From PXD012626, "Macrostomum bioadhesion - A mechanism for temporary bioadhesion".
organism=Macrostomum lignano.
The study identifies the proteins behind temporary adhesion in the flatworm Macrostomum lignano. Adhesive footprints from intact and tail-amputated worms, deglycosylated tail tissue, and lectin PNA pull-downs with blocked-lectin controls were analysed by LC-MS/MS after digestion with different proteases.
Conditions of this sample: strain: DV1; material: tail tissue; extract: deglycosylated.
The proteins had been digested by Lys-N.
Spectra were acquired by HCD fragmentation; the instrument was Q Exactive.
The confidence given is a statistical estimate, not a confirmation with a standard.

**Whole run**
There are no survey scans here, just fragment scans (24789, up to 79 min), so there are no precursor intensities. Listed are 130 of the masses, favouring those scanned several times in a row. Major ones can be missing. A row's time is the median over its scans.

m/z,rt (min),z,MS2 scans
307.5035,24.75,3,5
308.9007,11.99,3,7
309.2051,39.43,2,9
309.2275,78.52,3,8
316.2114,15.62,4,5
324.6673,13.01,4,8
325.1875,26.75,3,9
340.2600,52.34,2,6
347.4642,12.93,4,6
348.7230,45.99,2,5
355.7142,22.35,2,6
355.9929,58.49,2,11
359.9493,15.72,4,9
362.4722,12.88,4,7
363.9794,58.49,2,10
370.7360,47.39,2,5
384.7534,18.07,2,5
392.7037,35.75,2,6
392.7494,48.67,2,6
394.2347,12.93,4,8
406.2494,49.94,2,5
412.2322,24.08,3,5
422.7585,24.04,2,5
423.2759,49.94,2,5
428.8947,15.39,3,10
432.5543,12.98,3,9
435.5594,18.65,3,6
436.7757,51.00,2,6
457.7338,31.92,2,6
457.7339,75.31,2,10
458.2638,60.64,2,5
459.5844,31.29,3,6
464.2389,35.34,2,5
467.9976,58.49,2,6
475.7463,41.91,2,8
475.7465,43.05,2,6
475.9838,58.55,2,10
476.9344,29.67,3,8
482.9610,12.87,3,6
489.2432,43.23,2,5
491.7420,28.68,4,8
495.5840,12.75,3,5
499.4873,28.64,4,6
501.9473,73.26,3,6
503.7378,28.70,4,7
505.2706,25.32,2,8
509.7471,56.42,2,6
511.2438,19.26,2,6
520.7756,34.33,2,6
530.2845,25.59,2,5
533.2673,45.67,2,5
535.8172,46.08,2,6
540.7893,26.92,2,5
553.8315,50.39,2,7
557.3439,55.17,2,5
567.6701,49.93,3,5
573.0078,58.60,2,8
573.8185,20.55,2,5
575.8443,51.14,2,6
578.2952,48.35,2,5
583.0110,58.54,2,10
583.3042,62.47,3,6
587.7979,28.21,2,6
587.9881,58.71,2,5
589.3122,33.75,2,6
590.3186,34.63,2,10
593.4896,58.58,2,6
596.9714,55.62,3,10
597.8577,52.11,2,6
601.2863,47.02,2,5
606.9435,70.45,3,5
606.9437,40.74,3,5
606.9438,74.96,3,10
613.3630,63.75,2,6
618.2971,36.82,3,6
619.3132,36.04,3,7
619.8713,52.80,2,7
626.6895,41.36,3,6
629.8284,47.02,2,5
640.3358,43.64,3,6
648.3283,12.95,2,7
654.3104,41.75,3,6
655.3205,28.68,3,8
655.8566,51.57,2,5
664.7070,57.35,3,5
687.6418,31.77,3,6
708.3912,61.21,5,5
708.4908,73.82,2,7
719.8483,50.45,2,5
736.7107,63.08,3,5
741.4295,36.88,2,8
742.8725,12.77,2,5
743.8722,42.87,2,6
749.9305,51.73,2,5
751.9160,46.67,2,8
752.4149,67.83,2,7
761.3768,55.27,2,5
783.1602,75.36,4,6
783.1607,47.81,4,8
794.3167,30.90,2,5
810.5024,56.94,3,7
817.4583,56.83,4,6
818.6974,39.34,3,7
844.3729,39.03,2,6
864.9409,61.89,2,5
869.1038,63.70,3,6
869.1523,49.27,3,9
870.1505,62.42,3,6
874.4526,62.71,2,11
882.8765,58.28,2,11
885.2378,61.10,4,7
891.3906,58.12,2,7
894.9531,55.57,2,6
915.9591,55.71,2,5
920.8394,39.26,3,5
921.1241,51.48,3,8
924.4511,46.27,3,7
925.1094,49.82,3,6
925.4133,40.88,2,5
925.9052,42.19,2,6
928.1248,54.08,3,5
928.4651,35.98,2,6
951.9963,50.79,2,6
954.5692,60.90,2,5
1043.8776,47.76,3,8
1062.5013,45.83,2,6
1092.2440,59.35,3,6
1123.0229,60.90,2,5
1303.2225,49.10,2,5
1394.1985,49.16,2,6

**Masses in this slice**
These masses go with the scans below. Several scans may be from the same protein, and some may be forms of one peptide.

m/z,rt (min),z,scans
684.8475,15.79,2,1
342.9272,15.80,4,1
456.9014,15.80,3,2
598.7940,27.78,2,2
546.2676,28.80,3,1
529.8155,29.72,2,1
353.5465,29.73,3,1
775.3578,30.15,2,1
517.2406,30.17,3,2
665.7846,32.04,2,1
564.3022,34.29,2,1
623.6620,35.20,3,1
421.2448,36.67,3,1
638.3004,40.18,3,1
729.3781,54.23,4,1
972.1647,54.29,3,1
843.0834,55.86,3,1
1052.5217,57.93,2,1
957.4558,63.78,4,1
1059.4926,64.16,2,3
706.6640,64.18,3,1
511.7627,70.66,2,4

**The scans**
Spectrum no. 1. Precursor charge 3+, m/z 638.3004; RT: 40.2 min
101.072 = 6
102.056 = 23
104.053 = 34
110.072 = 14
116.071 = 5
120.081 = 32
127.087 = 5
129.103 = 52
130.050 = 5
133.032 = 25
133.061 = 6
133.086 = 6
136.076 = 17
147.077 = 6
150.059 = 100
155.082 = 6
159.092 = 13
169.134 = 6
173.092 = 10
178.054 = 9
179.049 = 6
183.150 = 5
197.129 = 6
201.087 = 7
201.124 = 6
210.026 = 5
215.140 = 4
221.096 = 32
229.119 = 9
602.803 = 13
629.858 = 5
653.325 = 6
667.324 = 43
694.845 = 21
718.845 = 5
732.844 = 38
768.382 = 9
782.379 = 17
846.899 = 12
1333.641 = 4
Candidate: KLAEQAERYDEMVEAM, 90%
What each peak is: y1 (150.059); y2 (221.096); b10^2 (602.803); b11 (1333.641); b11^2 (667.324); b12^2 (732.844); b13^2 (782.379); b14^2 (846.899); internal AE-28 (173.092); internal AE (201.087); internal VE-28 (201.124); internal VE (229.119); imm Q (101.072); imm E (102.056); imm M (104.053); imm Y (136.076)

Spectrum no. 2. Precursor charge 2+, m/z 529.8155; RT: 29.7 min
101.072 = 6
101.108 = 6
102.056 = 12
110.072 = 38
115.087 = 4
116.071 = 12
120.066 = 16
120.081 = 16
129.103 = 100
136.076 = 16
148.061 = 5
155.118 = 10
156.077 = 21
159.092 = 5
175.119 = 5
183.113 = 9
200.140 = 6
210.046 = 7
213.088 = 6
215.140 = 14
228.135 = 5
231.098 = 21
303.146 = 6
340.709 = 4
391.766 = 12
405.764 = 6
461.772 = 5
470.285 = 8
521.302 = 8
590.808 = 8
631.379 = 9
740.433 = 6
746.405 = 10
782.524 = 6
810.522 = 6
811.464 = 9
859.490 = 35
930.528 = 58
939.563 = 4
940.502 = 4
Candidate: KALDRLIET, 99%
What each peak is: y1 (120.066); y5 (631.379); y6 (746.405); y7 (859.490); y8 (930.528); b2 (200.140); b7 (810.522); b7^2 (405.764); b8 (939.563); b8^2 (470.285); y1-18 (102.056); y2-18 (231.098); b2-17 (183.113); b6-17^2 (340.709); b8-17^2 (461.772); a1 (101.108); a7 (782.524); p-17^2 (521.302)

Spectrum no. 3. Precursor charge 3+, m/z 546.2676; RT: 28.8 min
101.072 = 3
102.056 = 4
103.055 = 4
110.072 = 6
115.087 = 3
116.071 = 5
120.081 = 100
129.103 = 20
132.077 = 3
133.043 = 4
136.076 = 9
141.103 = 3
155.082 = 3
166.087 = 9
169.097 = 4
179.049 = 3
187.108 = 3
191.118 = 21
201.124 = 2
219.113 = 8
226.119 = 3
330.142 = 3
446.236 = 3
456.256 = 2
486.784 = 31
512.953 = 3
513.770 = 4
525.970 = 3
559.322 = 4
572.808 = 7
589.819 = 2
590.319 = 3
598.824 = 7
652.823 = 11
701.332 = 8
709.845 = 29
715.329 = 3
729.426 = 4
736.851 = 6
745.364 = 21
Candidate: FANC[Carbamidomethyl]GDSRGILVRDG, 99%
What each peak is: y4 (446.236); y5 (559.322); y7 (729.426); y9^2 (486.784); y11^2 (572.808); y12^2 (652.823); y13^2 (709.845); y14^2 (745.364); b2 (219.113); y3-17 (330.142); y13-17^2 (701.332); y14-17^2 (736.851); a2 (191.118); imm F (120.081); imm C(cam) (133.043)

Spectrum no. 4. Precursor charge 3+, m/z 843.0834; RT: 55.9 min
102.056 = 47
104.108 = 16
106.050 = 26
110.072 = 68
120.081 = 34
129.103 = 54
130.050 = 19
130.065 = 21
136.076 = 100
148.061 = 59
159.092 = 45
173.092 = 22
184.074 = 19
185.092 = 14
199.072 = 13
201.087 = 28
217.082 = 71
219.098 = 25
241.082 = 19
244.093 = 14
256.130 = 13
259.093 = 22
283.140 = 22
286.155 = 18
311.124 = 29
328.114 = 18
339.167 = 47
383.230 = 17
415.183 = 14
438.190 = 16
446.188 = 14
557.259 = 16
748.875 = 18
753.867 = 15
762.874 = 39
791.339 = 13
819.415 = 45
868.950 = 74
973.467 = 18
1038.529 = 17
Candidate: KVC[Carbamidomethyl]EDILDVLDSHLVPSATAEES, 60%
What each peak is: y1 (106.050); y8 (791.339); b8 (973.467); b13^2 (762.874); b14^2 (819.415); b15^2 (868.950); y2-18 (217.082); b13-18^2 (753.867); b19-17^2 (1038.529); internal PSA (256.130); internal PSATAE (557.259); imm E (102.056); imm H (110.072)

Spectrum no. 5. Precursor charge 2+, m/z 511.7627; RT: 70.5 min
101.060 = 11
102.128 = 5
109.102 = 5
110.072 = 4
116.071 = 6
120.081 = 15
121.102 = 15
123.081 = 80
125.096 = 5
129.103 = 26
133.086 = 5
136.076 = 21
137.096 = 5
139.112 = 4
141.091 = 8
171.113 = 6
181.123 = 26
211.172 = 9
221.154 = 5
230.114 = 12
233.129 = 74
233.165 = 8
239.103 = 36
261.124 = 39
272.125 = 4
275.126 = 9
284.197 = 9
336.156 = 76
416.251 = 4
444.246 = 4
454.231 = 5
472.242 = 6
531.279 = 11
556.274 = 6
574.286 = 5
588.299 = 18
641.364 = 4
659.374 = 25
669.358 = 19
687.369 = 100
Candidate: unidentified

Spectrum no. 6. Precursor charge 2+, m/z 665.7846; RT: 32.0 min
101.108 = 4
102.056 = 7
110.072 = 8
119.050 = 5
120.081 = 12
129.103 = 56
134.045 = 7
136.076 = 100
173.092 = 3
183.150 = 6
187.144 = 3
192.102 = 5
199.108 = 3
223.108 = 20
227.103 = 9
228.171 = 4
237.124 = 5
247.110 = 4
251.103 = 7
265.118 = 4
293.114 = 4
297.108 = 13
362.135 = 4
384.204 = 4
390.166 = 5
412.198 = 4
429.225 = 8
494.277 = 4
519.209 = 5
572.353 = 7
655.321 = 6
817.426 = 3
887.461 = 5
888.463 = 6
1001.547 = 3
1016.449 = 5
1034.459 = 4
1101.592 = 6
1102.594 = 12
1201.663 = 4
Candidate: KWNPEYESYD, 90%
What each peak is: y1 (134.045); y2 (297.108); b3 (429.225); b5 (655.321); b8 (1034.459); b3-17 (412.198); b8-18 (1016.449); a1 (101.108); internal PEY (390.166); internal PEYE (519.209); imm E (102.056); imm Y (136.076)

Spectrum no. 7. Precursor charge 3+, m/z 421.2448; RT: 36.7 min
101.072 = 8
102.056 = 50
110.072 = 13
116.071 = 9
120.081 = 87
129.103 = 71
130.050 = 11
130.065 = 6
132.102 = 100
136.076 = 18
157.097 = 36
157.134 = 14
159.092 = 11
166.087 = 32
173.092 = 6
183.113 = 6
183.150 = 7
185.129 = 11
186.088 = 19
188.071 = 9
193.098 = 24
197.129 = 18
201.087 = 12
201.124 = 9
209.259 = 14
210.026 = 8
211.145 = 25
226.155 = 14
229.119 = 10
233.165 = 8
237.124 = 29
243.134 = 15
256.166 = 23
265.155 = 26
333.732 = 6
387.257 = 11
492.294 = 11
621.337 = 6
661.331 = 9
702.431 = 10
Candidate: KKFLGQVEAEL, 90%
What each peak is: y1 (132.102); b2^2 (129.103); b6 (702.431); y2-18 (243.134); b9-18^2 (492.294); imm Q (101.072); imm E (102.056); imm F (120.081)

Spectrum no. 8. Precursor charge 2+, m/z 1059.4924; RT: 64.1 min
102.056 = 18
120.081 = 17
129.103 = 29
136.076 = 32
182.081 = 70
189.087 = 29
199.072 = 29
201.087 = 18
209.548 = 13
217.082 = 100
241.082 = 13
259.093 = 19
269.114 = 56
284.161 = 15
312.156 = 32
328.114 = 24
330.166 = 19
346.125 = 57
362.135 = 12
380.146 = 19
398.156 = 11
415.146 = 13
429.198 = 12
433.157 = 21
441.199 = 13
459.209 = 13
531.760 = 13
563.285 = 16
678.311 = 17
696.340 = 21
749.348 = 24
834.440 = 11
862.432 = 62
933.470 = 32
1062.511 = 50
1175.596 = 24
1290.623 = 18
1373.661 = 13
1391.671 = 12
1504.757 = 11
Candidate: KTAFDDAIAELDTLSEESY, 99%
What each peak is: y1 (182.081); y2 (269.114); y3 (398.156); b5 (563.285); b6 (678.311); b7 (749.348); b8 (862.432); b9 (933.470); b10 (1062.511); b10^2 (531.760); b11 (1175.596); b12 (1290.623); b13 (1391.671); b13^2 (696.340); b14 (1504.757); y3-18 (380.146); b3-17 (284.161); b13-18 (1373.661); a8 (834.440); internal DT-28 (189.087); internal DT-18 (199.072); internal AE (201.087); internal DT (217.082); internal EE-18 (241.082); internal EE (259.093); internal LDT-18 (312.156); internal SEE-18 (328.114); internal LDT (330.166); internal SEE (346.125); internal AELD (429.198); internal SEES (433.157); internal ELDT (459.209); imm E (102.056); imm F (120.081); imm Y (136.076)

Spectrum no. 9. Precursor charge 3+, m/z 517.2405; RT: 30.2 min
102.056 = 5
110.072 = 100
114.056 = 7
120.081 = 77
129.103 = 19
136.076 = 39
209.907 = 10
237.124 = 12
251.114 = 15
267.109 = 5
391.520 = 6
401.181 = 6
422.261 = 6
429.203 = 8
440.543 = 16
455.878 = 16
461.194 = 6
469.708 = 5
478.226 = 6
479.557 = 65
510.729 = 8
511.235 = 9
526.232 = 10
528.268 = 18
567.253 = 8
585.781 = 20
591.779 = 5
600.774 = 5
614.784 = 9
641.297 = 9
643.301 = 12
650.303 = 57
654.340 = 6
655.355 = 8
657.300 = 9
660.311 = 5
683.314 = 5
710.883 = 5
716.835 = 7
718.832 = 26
Candidate: [Acetyl]-AHEDREDRVYFA, 99%
What each peak is: y2 (237.124); y5 (655.355); y8^2 (528.268); y9^2 (585.781); y10^2 (650.303); y11^2 (718.832); y11^3 (479.557); b1 (114.056); b2 (251.114); b8^2 (526.232); b10^2 (657.300); y10-18^2 (641.297); b9-17^2 (567.253); p-18^3 (511.235); internal HE (267.109); internal EDR (401.181); imm E (102.056); imm H (110.072); imm F (120.081); imm Y (136.076)

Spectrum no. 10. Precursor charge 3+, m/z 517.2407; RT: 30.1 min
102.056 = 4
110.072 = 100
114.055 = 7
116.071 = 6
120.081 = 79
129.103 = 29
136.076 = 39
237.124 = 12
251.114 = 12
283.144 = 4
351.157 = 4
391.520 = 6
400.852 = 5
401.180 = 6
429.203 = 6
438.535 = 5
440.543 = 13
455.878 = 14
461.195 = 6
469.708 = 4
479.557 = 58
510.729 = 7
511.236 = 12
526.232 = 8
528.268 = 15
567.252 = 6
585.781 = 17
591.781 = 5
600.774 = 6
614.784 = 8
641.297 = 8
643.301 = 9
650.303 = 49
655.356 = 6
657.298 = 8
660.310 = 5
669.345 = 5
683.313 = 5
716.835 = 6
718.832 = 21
The same precursor as scan 9 and at about the same time. Recurring here: scan 9's b10^2, y2, y5, y8^2, y9^2, y10^2, y11^2 and y11^3.
Candidate: [Acetyl]-AHEDREDRVYFA, 99%
What each peak is: y2 (237.124); y5 (655.356); y8^2 (528.268); y9^2 (585.781); y10^2 (650.303); y11^2 (718.832); y11^3 (479.557); b1 (114.055); b2 (251.114); b8^2 (526.232); b10^2 (657.298); y10-18^2 (641.297); b9-17^2 (567.252); p-18^3 (511.236); internal EDR (401.180); imm E (102.056); imm H (110.072); imm F (120.081); imm Y (136.076)

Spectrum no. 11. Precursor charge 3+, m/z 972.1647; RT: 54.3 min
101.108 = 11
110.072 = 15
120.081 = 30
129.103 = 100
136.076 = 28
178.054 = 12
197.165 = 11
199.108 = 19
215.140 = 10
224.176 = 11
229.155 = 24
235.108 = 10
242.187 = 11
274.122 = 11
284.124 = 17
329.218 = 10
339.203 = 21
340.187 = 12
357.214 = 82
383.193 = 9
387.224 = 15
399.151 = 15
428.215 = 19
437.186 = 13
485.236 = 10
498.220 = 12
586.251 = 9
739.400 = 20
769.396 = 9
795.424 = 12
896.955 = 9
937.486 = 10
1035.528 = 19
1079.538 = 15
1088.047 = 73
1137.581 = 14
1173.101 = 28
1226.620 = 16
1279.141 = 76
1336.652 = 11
Candidate: KLDPDAVPPFEDVQRGIRDGFLNLDS picked at isotope +1, 60%
What each peak is: y14^2 (795.424); y19^2 (1088.047); y20^2 (1137.581); y21^2 (1173.101); y23^2 (1279.141); y24^2 (1336.652); b2 (242.187); b3 (357.214); b7 (739.400); y19-17^2 (1079.538); b2-18 (224.176); b3-18 (339.203); b3-17 (340.187); a1 (101.108); a3 (329.218); internal PDA (284.124); internal PDAV (383.193); internal DPDA (399.151); internal PPFED (586.251); imm F (120.081)

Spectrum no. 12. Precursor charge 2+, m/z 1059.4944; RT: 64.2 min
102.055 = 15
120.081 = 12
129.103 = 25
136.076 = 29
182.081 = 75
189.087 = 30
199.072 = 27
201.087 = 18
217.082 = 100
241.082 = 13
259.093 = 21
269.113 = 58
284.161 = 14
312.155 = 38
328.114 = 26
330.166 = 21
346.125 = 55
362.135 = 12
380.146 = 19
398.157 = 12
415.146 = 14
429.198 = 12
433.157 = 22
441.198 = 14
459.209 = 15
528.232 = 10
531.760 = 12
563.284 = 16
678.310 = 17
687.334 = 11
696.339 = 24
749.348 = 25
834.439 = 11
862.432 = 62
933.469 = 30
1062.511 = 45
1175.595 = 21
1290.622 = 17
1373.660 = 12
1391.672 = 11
The same precursor as scan 8 and at about the same time. The peaks in common include that scan's b10^2, b11, b12, b13, b13^2, y1, y2 and y3.
Candidate: KTAFDDAIAELDTLSEESY, 99%
What each peak is: y1 (182.081); y2 (269.113); y3 (398.157); b5 (563.284); b6 (678.310); b7 (749.348); b8 (862.432); b9 (933.469); b10 (1062.511); b10^2 (531.760); b11 (1175.595); b12 (1290.622); b13 (1391.672); b13^2 (696.339); y3-18 (380.146); b3-17 (284.161); b13-18 (1373.660); b13-18^2 (687.334); a8 (834.439); internal DT-28 (189.087); internal DT-18 (199.072); internal AE (201.087); internal DT (217.082); internal EE-18 (241.082); internal EE (259.093); internal LDT-18 (312.155); internal SEE-18 (328.114); internal LDT (330.166); internal SEE (346.125); internal AELD (429.198); internal SEES (433.157); internal ELDT (459.209); imm E (102.055); imm F (120.081); imm Y (136.076)

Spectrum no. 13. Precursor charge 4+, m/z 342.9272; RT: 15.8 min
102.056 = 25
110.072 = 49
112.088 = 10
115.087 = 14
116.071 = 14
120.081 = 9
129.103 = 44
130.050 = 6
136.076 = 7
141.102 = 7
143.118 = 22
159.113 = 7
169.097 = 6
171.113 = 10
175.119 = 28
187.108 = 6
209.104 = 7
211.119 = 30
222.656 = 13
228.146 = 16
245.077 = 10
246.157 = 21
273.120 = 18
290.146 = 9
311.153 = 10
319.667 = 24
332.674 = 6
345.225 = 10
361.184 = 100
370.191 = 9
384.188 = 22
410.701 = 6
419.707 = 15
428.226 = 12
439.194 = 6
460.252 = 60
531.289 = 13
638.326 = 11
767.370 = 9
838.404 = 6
Candidate: KAHSVDEAAVARD, 99%
What each peak is: y2 (290.146); y3 (361.184); y4 (460.252); y5 (531.289); b6 (638.326); b6^2 (319.667); b7 (767.370); b7^2 (384.188); b8 (838.404); b8^2 (419.707); y2-17 (273.120); b6-17^2 (311.153); b8-18^2 (410.701); internal AV-28 (143.118); internal SV-28 (159.113); internal SV-18 (169.097); internal AV (171.113); internal SV (187.108); internal AH (209.104); internal AR (228.146); internal DE (245.077); internal HSVD (439.194); imm E (102.056); imm H (110.072); imm R-17 (112.088)

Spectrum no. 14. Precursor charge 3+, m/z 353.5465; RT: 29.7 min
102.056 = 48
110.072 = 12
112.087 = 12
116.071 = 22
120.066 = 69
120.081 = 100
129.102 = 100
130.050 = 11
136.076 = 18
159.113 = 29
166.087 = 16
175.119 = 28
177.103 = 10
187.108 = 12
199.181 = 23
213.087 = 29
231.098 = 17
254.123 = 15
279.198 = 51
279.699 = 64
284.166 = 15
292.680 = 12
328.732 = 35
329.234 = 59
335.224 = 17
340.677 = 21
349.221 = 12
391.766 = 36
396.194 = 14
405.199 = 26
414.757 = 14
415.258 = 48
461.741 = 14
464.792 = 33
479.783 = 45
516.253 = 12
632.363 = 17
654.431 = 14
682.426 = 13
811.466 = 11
Candidate: KALDRLIET, 90%
What each peak is: y1 (120.066); b5^2 (292.680); b6^2 (349.221); y1-18 (102.056); y2-18 (231.098); b5-17^2 (284.166); imm R-17 (112.087)

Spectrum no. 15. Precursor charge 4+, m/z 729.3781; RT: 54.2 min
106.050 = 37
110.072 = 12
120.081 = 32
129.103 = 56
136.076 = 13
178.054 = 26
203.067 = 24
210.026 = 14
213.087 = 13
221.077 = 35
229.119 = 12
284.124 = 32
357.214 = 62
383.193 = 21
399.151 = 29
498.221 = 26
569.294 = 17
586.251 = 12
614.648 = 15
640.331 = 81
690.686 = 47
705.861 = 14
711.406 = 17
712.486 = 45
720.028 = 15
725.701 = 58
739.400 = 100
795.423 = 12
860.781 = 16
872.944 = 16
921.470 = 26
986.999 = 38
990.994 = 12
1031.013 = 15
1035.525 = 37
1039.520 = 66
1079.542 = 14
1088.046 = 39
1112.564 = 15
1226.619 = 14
Candidate: KLDPDAVPPFEDVQRGIRDGFLNLDS picked at isotope +1, 90%
What each peak is: y1 (106.050); y2 (221.077); y14^2 (795.423); y17^2 (990.994); y18^2 (1039.520); y19^2 (1088.046); y19^3 (725.701); b3 (357.214); b5 (569.294); b6 (640.331); b7 (739.400); b23^3 (860.781); y2-18 (203.067); y18-17^2 (1031.013); y19-17^2 (1079.542); a7 (711.406); internal DP (213.087); internal LD (229.119); internal PDA (284.124); internal PDAV (383.193); internal DPDA (399.151); internal PPFED (586.251); imm F (120.081)

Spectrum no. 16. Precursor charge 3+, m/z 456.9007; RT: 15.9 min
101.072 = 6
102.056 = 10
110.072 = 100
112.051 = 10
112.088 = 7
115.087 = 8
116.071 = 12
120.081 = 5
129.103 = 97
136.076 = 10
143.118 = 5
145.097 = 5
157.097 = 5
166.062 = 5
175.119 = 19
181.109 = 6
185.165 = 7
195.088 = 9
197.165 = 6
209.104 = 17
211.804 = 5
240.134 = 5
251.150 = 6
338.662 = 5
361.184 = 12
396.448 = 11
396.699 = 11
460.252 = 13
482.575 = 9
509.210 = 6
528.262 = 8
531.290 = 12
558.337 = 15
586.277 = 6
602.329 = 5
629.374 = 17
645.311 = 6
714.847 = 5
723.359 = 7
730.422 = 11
The same neutral mass as scan 13, in a different charge state and at about the same time. Recurring here: that scan's y3, y4 and y5.
Candidate: KAHSVDEAAVARD, 90%
What each peak is: y3 (361.184); y4 (460.252); y5 (531.290); y6 (602.329); imm E (102.056); imm H (110.072); imm R-17 (112.088)

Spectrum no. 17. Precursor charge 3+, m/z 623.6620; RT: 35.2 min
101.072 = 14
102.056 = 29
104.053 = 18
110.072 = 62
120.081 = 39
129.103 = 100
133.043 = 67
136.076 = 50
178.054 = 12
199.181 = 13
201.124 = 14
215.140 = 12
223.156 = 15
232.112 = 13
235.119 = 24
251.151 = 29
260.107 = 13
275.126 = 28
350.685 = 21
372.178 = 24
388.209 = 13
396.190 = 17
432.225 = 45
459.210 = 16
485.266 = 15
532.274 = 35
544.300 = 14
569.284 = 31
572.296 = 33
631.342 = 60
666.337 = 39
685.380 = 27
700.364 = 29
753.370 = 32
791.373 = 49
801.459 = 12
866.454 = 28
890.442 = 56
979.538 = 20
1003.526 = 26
Candidate: KSGSTAVC[Carbamidomethyl]VLISPHHIY, 99%
What each peak is: y3 (432.225); y4 (569.284); y5 (666.337); y6 (753.370); y7 (866.454); y8 (979.538); b6 (532.274); b7 (631.342); b8 (791.373); b8^2 (396.190); b9 (890.442); b10 (1003.526); internal IS (201.124); internal HI-28 (223.156); internal VC[Carbamidomethyl]-28 (232.112); internal PH (235.119); internal HI (251.151); internal VC[Carbamidomethyl] (260.107); internal HH (275.126); internal PHH (372.178); internal HHI (388.209); internal SPHH (459.210); internal PHHI (485.266); imm H (110.072); imm C(cam) (133.043); imm Y (136.076)

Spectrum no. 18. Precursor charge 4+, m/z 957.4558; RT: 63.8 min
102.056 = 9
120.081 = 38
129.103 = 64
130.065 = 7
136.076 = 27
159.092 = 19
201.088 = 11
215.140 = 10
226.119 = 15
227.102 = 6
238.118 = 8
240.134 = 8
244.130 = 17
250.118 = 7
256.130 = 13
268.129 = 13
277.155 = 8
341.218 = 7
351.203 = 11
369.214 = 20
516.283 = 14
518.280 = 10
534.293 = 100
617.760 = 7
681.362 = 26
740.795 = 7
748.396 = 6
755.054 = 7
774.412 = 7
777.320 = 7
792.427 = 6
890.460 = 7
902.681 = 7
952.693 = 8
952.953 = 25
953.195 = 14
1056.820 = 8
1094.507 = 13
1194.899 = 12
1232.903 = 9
Candidate: KDSTLIMQLLRDNLTLWTSDMDRGEDEKEGDEA picked at isotope +2, 35%; or KDSTLIMQLLRDN[Deamidated]LTLWTSDMDRGEDEKEGDEA picked at isotope +1, 20%; or KDSTLIMQ[Deamidated]LLRDNLTLWTSDMDRGEDEKEGDEA picked at isotope +1, 5%
What each peak is, assuming the first: y7 (777.320); y11^2 (617.760); y13^2 (740.795); y32^3 (1232.903); b2 (244.130); b17^3 (681.362); y2-18 (201.088); b2-18 (226.119); b2-17 (227.102); p-17^4 (952.693); imm E (102.056); imm W (159.092)

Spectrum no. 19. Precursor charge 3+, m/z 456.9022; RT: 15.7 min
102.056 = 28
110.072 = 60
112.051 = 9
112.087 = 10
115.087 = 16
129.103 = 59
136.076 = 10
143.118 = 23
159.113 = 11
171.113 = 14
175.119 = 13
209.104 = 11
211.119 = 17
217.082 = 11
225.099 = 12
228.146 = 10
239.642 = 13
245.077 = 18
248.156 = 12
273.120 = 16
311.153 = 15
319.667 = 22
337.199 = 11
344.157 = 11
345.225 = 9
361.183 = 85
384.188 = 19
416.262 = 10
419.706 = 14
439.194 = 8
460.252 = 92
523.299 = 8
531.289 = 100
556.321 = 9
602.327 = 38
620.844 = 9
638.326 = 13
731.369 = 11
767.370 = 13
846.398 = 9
The same precursor as scan 16 and at about the same time. Recurring here: that scan's y3, y4, y5 and y6.
Candidate: KAHSVDEAAVARD, 99%
What each peak is: y3 (361.183); y4 (460.252); y5 (531.289); y6 (602.327); y7 (731.369); y8 (846.398); b3 (337.199); b5 (523.299); b6 (638.326); b6^2 (319.667); b7 (767.370); b7^2 (384.188); b8^2 (419.706); y2-17 (273.120); y3-17 (344.157); b6-17^2 (311.153); internal AV-28 (143.118); internal AV (171.113); internal AH (209.104); internal DE-28 (217.082); internal HS (225.099); internal AR (228.146); internal DE (245.077); internal HSVD (439.194); imm E (102.056); imm H (110.072); imm R-17 (112.087)

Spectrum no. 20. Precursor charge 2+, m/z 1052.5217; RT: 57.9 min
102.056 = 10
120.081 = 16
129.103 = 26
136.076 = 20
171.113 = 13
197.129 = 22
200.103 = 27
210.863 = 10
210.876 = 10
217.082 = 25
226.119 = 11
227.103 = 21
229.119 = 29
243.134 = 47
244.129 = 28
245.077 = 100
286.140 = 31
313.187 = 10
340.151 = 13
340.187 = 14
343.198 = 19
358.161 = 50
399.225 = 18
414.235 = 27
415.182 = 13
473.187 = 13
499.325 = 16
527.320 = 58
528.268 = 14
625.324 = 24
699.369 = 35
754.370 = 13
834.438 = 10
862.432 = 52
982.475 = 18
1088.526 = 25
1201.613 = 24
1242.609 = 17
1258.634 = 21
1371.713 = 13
Candidate: KDVAIGDYPELGLDELDEI, 99%
What each peak is: y11 (1242.609); b2 (244.129); b3 (343.198); b4 (414.235); b5 (527.320); b7 (699.369); b8 (862.432); b10 (1088.526); b11 (1201.613); b12 (1258.634); b13 (1371.713); y2-18 (243.134); y3-18 (358.161); b2-18 (226.119); b2-17 (227.103); a5 (499.325); a8 (834.438); internal VA (171.113); internal DE-28 (217.082); internal LD (229.119); internal DE (245.077); internal DVA (286.140); internal PEL (340.187); internal DVAI (399.225); internal GLDE (415.182); internal DELD (473.187); internal PELGLD (625.324); imm E (102.056); imm Y (136.076)

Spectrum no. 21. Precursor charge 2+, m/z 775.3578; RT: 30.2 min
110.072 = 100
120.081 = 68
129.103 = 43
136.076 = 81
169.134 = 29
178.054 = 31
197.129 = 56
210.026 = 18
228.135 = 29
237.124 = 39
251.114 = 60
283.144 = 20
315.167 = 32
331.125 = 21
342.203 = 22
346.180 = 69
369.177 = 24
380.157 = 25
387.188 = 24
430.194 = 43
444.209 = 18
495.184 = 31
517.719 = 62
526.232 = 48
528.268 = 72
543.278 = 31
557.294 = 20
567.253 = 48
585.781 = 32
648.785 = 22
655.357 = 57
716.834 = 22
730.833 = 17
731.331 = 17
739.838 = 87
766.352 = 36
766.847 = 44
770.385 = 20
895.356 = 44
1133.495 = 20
The same neutral mass as scan 10, at another charge and at about the same time. Shared peaks include that scan's b2, b8^2, y2, y5, y8^2 and y9^2.
Candidate: [Acetyl]-AHEDREDRVYFA, 99%
What each peak is: y2 (237.124); y5 (655.357); y6 (770.385); y8^2 (528.268); y9^2 (585.781); b2 (251.114); b3 (380.157); b4 (495.184); b7 (895.356); b8^2 (526.232); b11^2 (730.833); b8-17^2 (517.719); b9-17 (1133.495); b9-17^2 (567.253); b10-17^2 (648.785); p-18^2 (766.352); p-17^2 (766.847); imm H (110.072); imm F (120.081); imm Y (136.076); b11^2 isotope (731.331)

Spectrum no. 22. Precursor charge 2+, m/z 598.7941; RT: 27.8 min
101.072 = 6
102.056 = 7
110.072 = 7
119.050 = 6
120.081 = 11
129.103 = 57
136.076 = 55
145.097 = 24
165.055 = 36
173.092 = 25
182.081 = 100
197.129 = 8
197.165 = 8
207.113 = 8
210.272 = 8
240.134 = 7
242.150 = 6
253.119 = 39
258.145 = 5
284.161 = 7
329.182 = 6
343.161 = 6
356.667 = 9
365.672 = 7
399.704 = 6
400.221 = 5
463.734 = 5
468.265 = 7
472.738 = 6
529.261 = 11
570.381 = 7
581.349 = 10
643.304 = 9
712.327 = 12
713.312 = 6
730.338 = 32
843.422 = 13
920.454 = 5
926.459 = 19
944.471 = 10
Candidate: KEAAENSLTAY, 99%
What each peak is: y1 (182.081); y2 (253.119); b2 (258.145); b3 (329.182); b4 (400.221); b5 (529.261); b6 (643.304); b7 (730.338); b7^2 (365.672); b8 (843.422); b9 (944.471); b9^2 (472.738); b2-18 (240.134); b7-18 (712.327); b7-17 (713.312); b7-18^2 (356.667); b9-18 (926.459); b9-18^2 (463.734); internal TA-28 (145.097); internal TA (173.092); imm E (102.056); imm Y (136.076)

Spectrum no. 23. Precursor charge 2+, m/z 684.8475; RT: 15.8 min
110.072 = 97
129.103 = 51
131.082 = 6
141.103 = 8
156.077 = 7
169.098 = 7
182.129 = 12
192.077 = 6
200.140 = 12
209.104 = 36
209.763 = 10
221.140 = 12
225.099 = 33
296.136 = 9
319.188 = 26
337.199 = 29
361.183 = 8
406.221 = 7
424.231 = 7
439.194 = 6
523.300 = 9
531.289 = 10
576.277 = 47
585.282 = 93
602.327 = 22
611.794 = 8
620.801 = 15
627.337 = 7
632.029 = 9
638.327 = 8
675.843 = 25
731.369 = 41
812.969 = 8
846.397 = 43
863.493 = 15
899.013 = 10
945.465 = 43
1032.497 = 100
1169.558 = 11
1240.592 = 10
Same neutral mass as scan 16, in a different charge state and at about the same time. Shared peaks include scan 16's y3, y5 and y6.
Candidate: KAHSVDEAAVARD, 99%
What each peak is: y3 (361.183); y5 (531.289); y6 (602.327); y7 (731.369); y8 (846.397); y9 (945.465); y10 (1032.497); y11 (1169.558); y11^2 (585.282); y12 (1240.592); y12^2 (620.801); b2 (200.140); b3 (337.199); b4 (424.231); b5 (523.300); b6 (638.327); y11-18^2 (576.277); y12-18^2 (611.794); b2-18 (182.129); b3-18 (319.188); b4-18 (406.221); p-18^2 (675.843); internal AH (209.104); internal HS (225.099); internal AHS (296.136); internal HSVD (439.194); imm H (110.072)

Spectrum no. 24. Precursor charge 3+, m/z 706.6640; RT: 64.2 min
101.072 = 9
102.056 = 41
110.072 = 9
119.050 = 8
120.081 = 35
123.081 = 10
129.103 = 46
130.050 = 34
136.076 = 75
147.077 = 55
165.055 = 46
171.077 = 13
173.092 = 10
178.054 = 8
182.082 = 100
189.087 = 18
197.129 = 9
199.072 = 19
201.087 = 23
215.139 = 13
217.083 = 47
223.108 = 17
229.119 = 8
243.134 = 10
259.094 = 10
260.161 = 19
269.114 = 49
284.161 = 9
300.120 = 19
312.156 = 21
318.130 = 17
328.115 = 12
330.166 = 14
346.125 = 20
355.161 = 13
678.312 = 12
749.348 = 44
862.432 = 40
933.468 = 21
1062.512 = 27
Same neutral mass as scan 8, at another charge and at about the same time. The peaks in common include scan 8's b6, b7, b8, b9, b10, y1 and y2.
Candidate: KTAFDDAIAELDTLSEESY, 90%
What each peak is: y1 (182.082); y2 (269.114); b6 (678.312); b7 (749.348); b8 (862.432); b9 (933.468); b10 (1062.512); b3-17 (284.161); internal TA (173.092); internal DT-28 (189.087); internal TL-18 (197.129); internal DT-18 (199.072); internal AE (201.087); internal TL (215.139); internal DT (217.083); internal LD (229.119); internal EL (243.134); internal EE (259.094); internal LDT-18 (312.156); internal SEE-18 (328.115); internal LDT (330.166); internal SEE (346.125); imm E (102.056); imm F (120.081); imm Y (136.076)

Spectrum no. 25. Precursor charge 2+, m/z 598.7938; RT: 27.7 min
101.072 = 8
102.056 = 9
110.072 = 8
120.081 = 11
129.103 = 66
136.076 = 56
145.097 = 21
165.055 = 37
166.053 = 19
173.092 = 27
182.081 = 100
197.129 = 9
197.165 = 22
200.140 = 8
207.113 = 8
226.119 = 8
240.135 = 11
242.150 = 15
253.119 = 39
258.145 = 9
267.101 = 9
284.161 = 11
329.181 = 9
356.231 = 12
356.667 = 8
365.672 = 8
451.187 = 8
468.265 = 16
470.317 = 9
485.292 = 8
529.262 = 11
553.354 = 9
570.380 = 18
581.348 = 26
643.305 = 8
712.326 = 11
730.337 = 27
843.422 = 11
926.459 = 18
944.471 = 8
The same precursor as scan 22 and at about the same time. The peaks in common include that scan's b5, b6, b7, b7^2, b8, b9, y1 and y2.
Candidate: KEAAENSLTAY, 99%
What each peak is: y1 (182.081); y2 (253.119); b2 (258.145); b3 (329.181); b5 (529.262); b6 (643.305); b7 (730.337); b7^2 (365.672); b8 (843.422); b9 (944.471); b2-18 (240.135); b7-18 (712.326); b7-18^2 (356.667); b9-18 (926.459); internal TA-28 (145.097); internal TA (173.092); imm E (102.056); imm Y (136.076)

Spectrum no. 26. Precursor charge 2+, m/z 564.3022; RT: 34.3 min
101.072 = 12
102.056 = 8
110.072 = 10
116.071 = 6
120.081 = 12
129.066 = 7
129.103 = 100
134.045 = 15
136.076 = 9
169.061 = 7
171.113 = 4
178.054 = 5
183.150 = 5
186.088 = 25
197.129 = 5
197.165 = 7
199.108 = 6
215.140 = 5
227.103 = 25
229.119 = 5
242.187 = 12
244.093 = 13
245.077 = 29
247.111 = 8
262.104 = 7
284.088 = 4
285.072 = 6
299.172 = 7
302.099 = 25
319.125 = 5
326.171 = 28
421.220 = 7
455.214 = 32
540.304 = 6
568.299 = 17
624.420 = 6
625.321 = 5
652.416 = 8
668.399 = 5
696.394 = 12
Candidate: KIPEVELGQD, 99%
What each peak is: y1 (134.045); y2 (262.104); y3 (319.125); b2 (242.187); b6 (696.394); y2-18 (244.093); y2-17 (245.077); y3-17 (302.099); a6 (668.399); internal LGQ (299.172); internal PEV (326.171); internal PEVE (455.214); internal PEVEL (568.299); internal PEVELG (625.321); imm Q (101.072); imm E (102.056)

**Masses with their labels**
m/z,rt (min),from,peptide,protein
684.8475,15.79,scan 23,KAHSVDEAAVARD,PPM-type phosphatase domain-containing protein (A0A267G927)
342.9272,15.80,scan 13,KAHSVDEAAVARD,PPM-type phosphatase domain-containing protein (A0A267G927)
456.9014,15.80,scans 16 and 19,KAHSVDEAAVARD,PPM-type phosphatase domain-containing protein (A0A267G927)
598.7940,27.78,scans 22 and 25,KEAAENSLTAY,14-3-3 protein epsilon (A0A267G3S1)
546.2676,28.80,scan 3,FANC[Carbamidomethyl]GDSRGILVRDG,PPM-type phosphatase domain-containing protein (A0A267G927)
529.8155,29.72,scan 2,KALDRLIET,PPM-type phosphatase domain-containing protein (A0A267G927)
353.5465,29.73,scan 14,KALDRLIET,PPM-type phosphatase domain-containing protein (A0A267G927)
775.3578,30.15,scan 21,[Acetyl]-AHEDREDRVYFA,14-3-3 protein epsilon (A0A267G3S1)
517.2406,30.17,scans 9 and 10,[Acetyl]-AHEDREDRVYFA,14-3-3 protein epsilon (A0A267G3S1)
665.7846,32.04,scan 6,KWNPEYESYD,PPM-type phosphatase domain-containing protein (A0A267G927)
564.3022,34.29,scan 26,KIPEVELGQD,PPM-type phosphatase domain-containing protein (A0A267G927)
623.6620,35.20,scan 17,KSGSTAVC[Carbamidomethyl]VLISPHHIY,PPM-type phosphatase domain-containing protein (A0A267G927)
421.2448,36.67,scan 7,KKFLGQVEAEL,14-3-3 protein epsilon (A0A267G3S1)
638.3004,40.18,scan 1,KLAEQAERYDEMVEAM,14-3-3 protein epsilon (A0A267G3S1)
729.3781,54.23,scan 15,KLDPDAVPPFEDVQRGIRDGFLNLDS picked at isotope +1,PPM-type phosphatase domain-containing protein (A0A267G927)
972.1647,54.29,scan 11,KLDPDAVPPFEDVQRGIRDGFLNLDS picked at isotope +1 (uncertain),"PPM-type phosphatase domain-containing protein (A0A267G927), if the peptide is right"
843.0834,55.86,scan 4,KVC[Carbamidomethyl]EDILDVLDSHLVPSATAEES (uncertain),"14-3-3 protein epsilon (A0A267G3S1), if the peptide is right"
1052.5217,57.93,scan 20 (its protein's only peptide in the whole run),KDVAIGDYPELGLDELDEI,CAP-Gly domain-containing protein (A0A267G8G6) (rests on one peptide)
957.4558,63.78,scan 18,KDSTLIMQLLRDNLTLWTSDMDRGEDEKEGDEA picked at isotope +2 (only a guess),"14-3-3 protein epsilon (A0A267G3S1), if the peptide is right"
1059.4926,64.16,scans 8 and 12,KTAFDDAIAELDTLSEESY,14-3-3 protein epsilon (A0A267G3S1)
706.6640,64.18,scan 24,KTAFDDAIAELDTLSEESY,14-3-3 protein epsilon (A0A267G3S1)
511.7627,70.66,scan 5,not assigned,-

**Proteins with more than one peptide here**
- Scans 1, 7, 8, 9, 10, 12, 21, 22, 24 and 25: 5 peptides of 14-3-3 protein epsilon (BOX15_Mlig008321g2, A0A267G3S1). These scans cover residues 2-29, 85-95, 144-154 and 198-216 of its 255 residues. Scans 4 and 18 may belong here too.
- Scans 2, 3, 6, 13, 14, 15, 16, 17, 19, 23 and 26: 7 peptides of PPM-type phosphatase domain-containing protein (BOX15_Mlig005651g1, A0A267G927). These scans cover residues 87-112, 116-157, 294-315 and 364-373 of its 373 residues. Scan 11 may belong here too.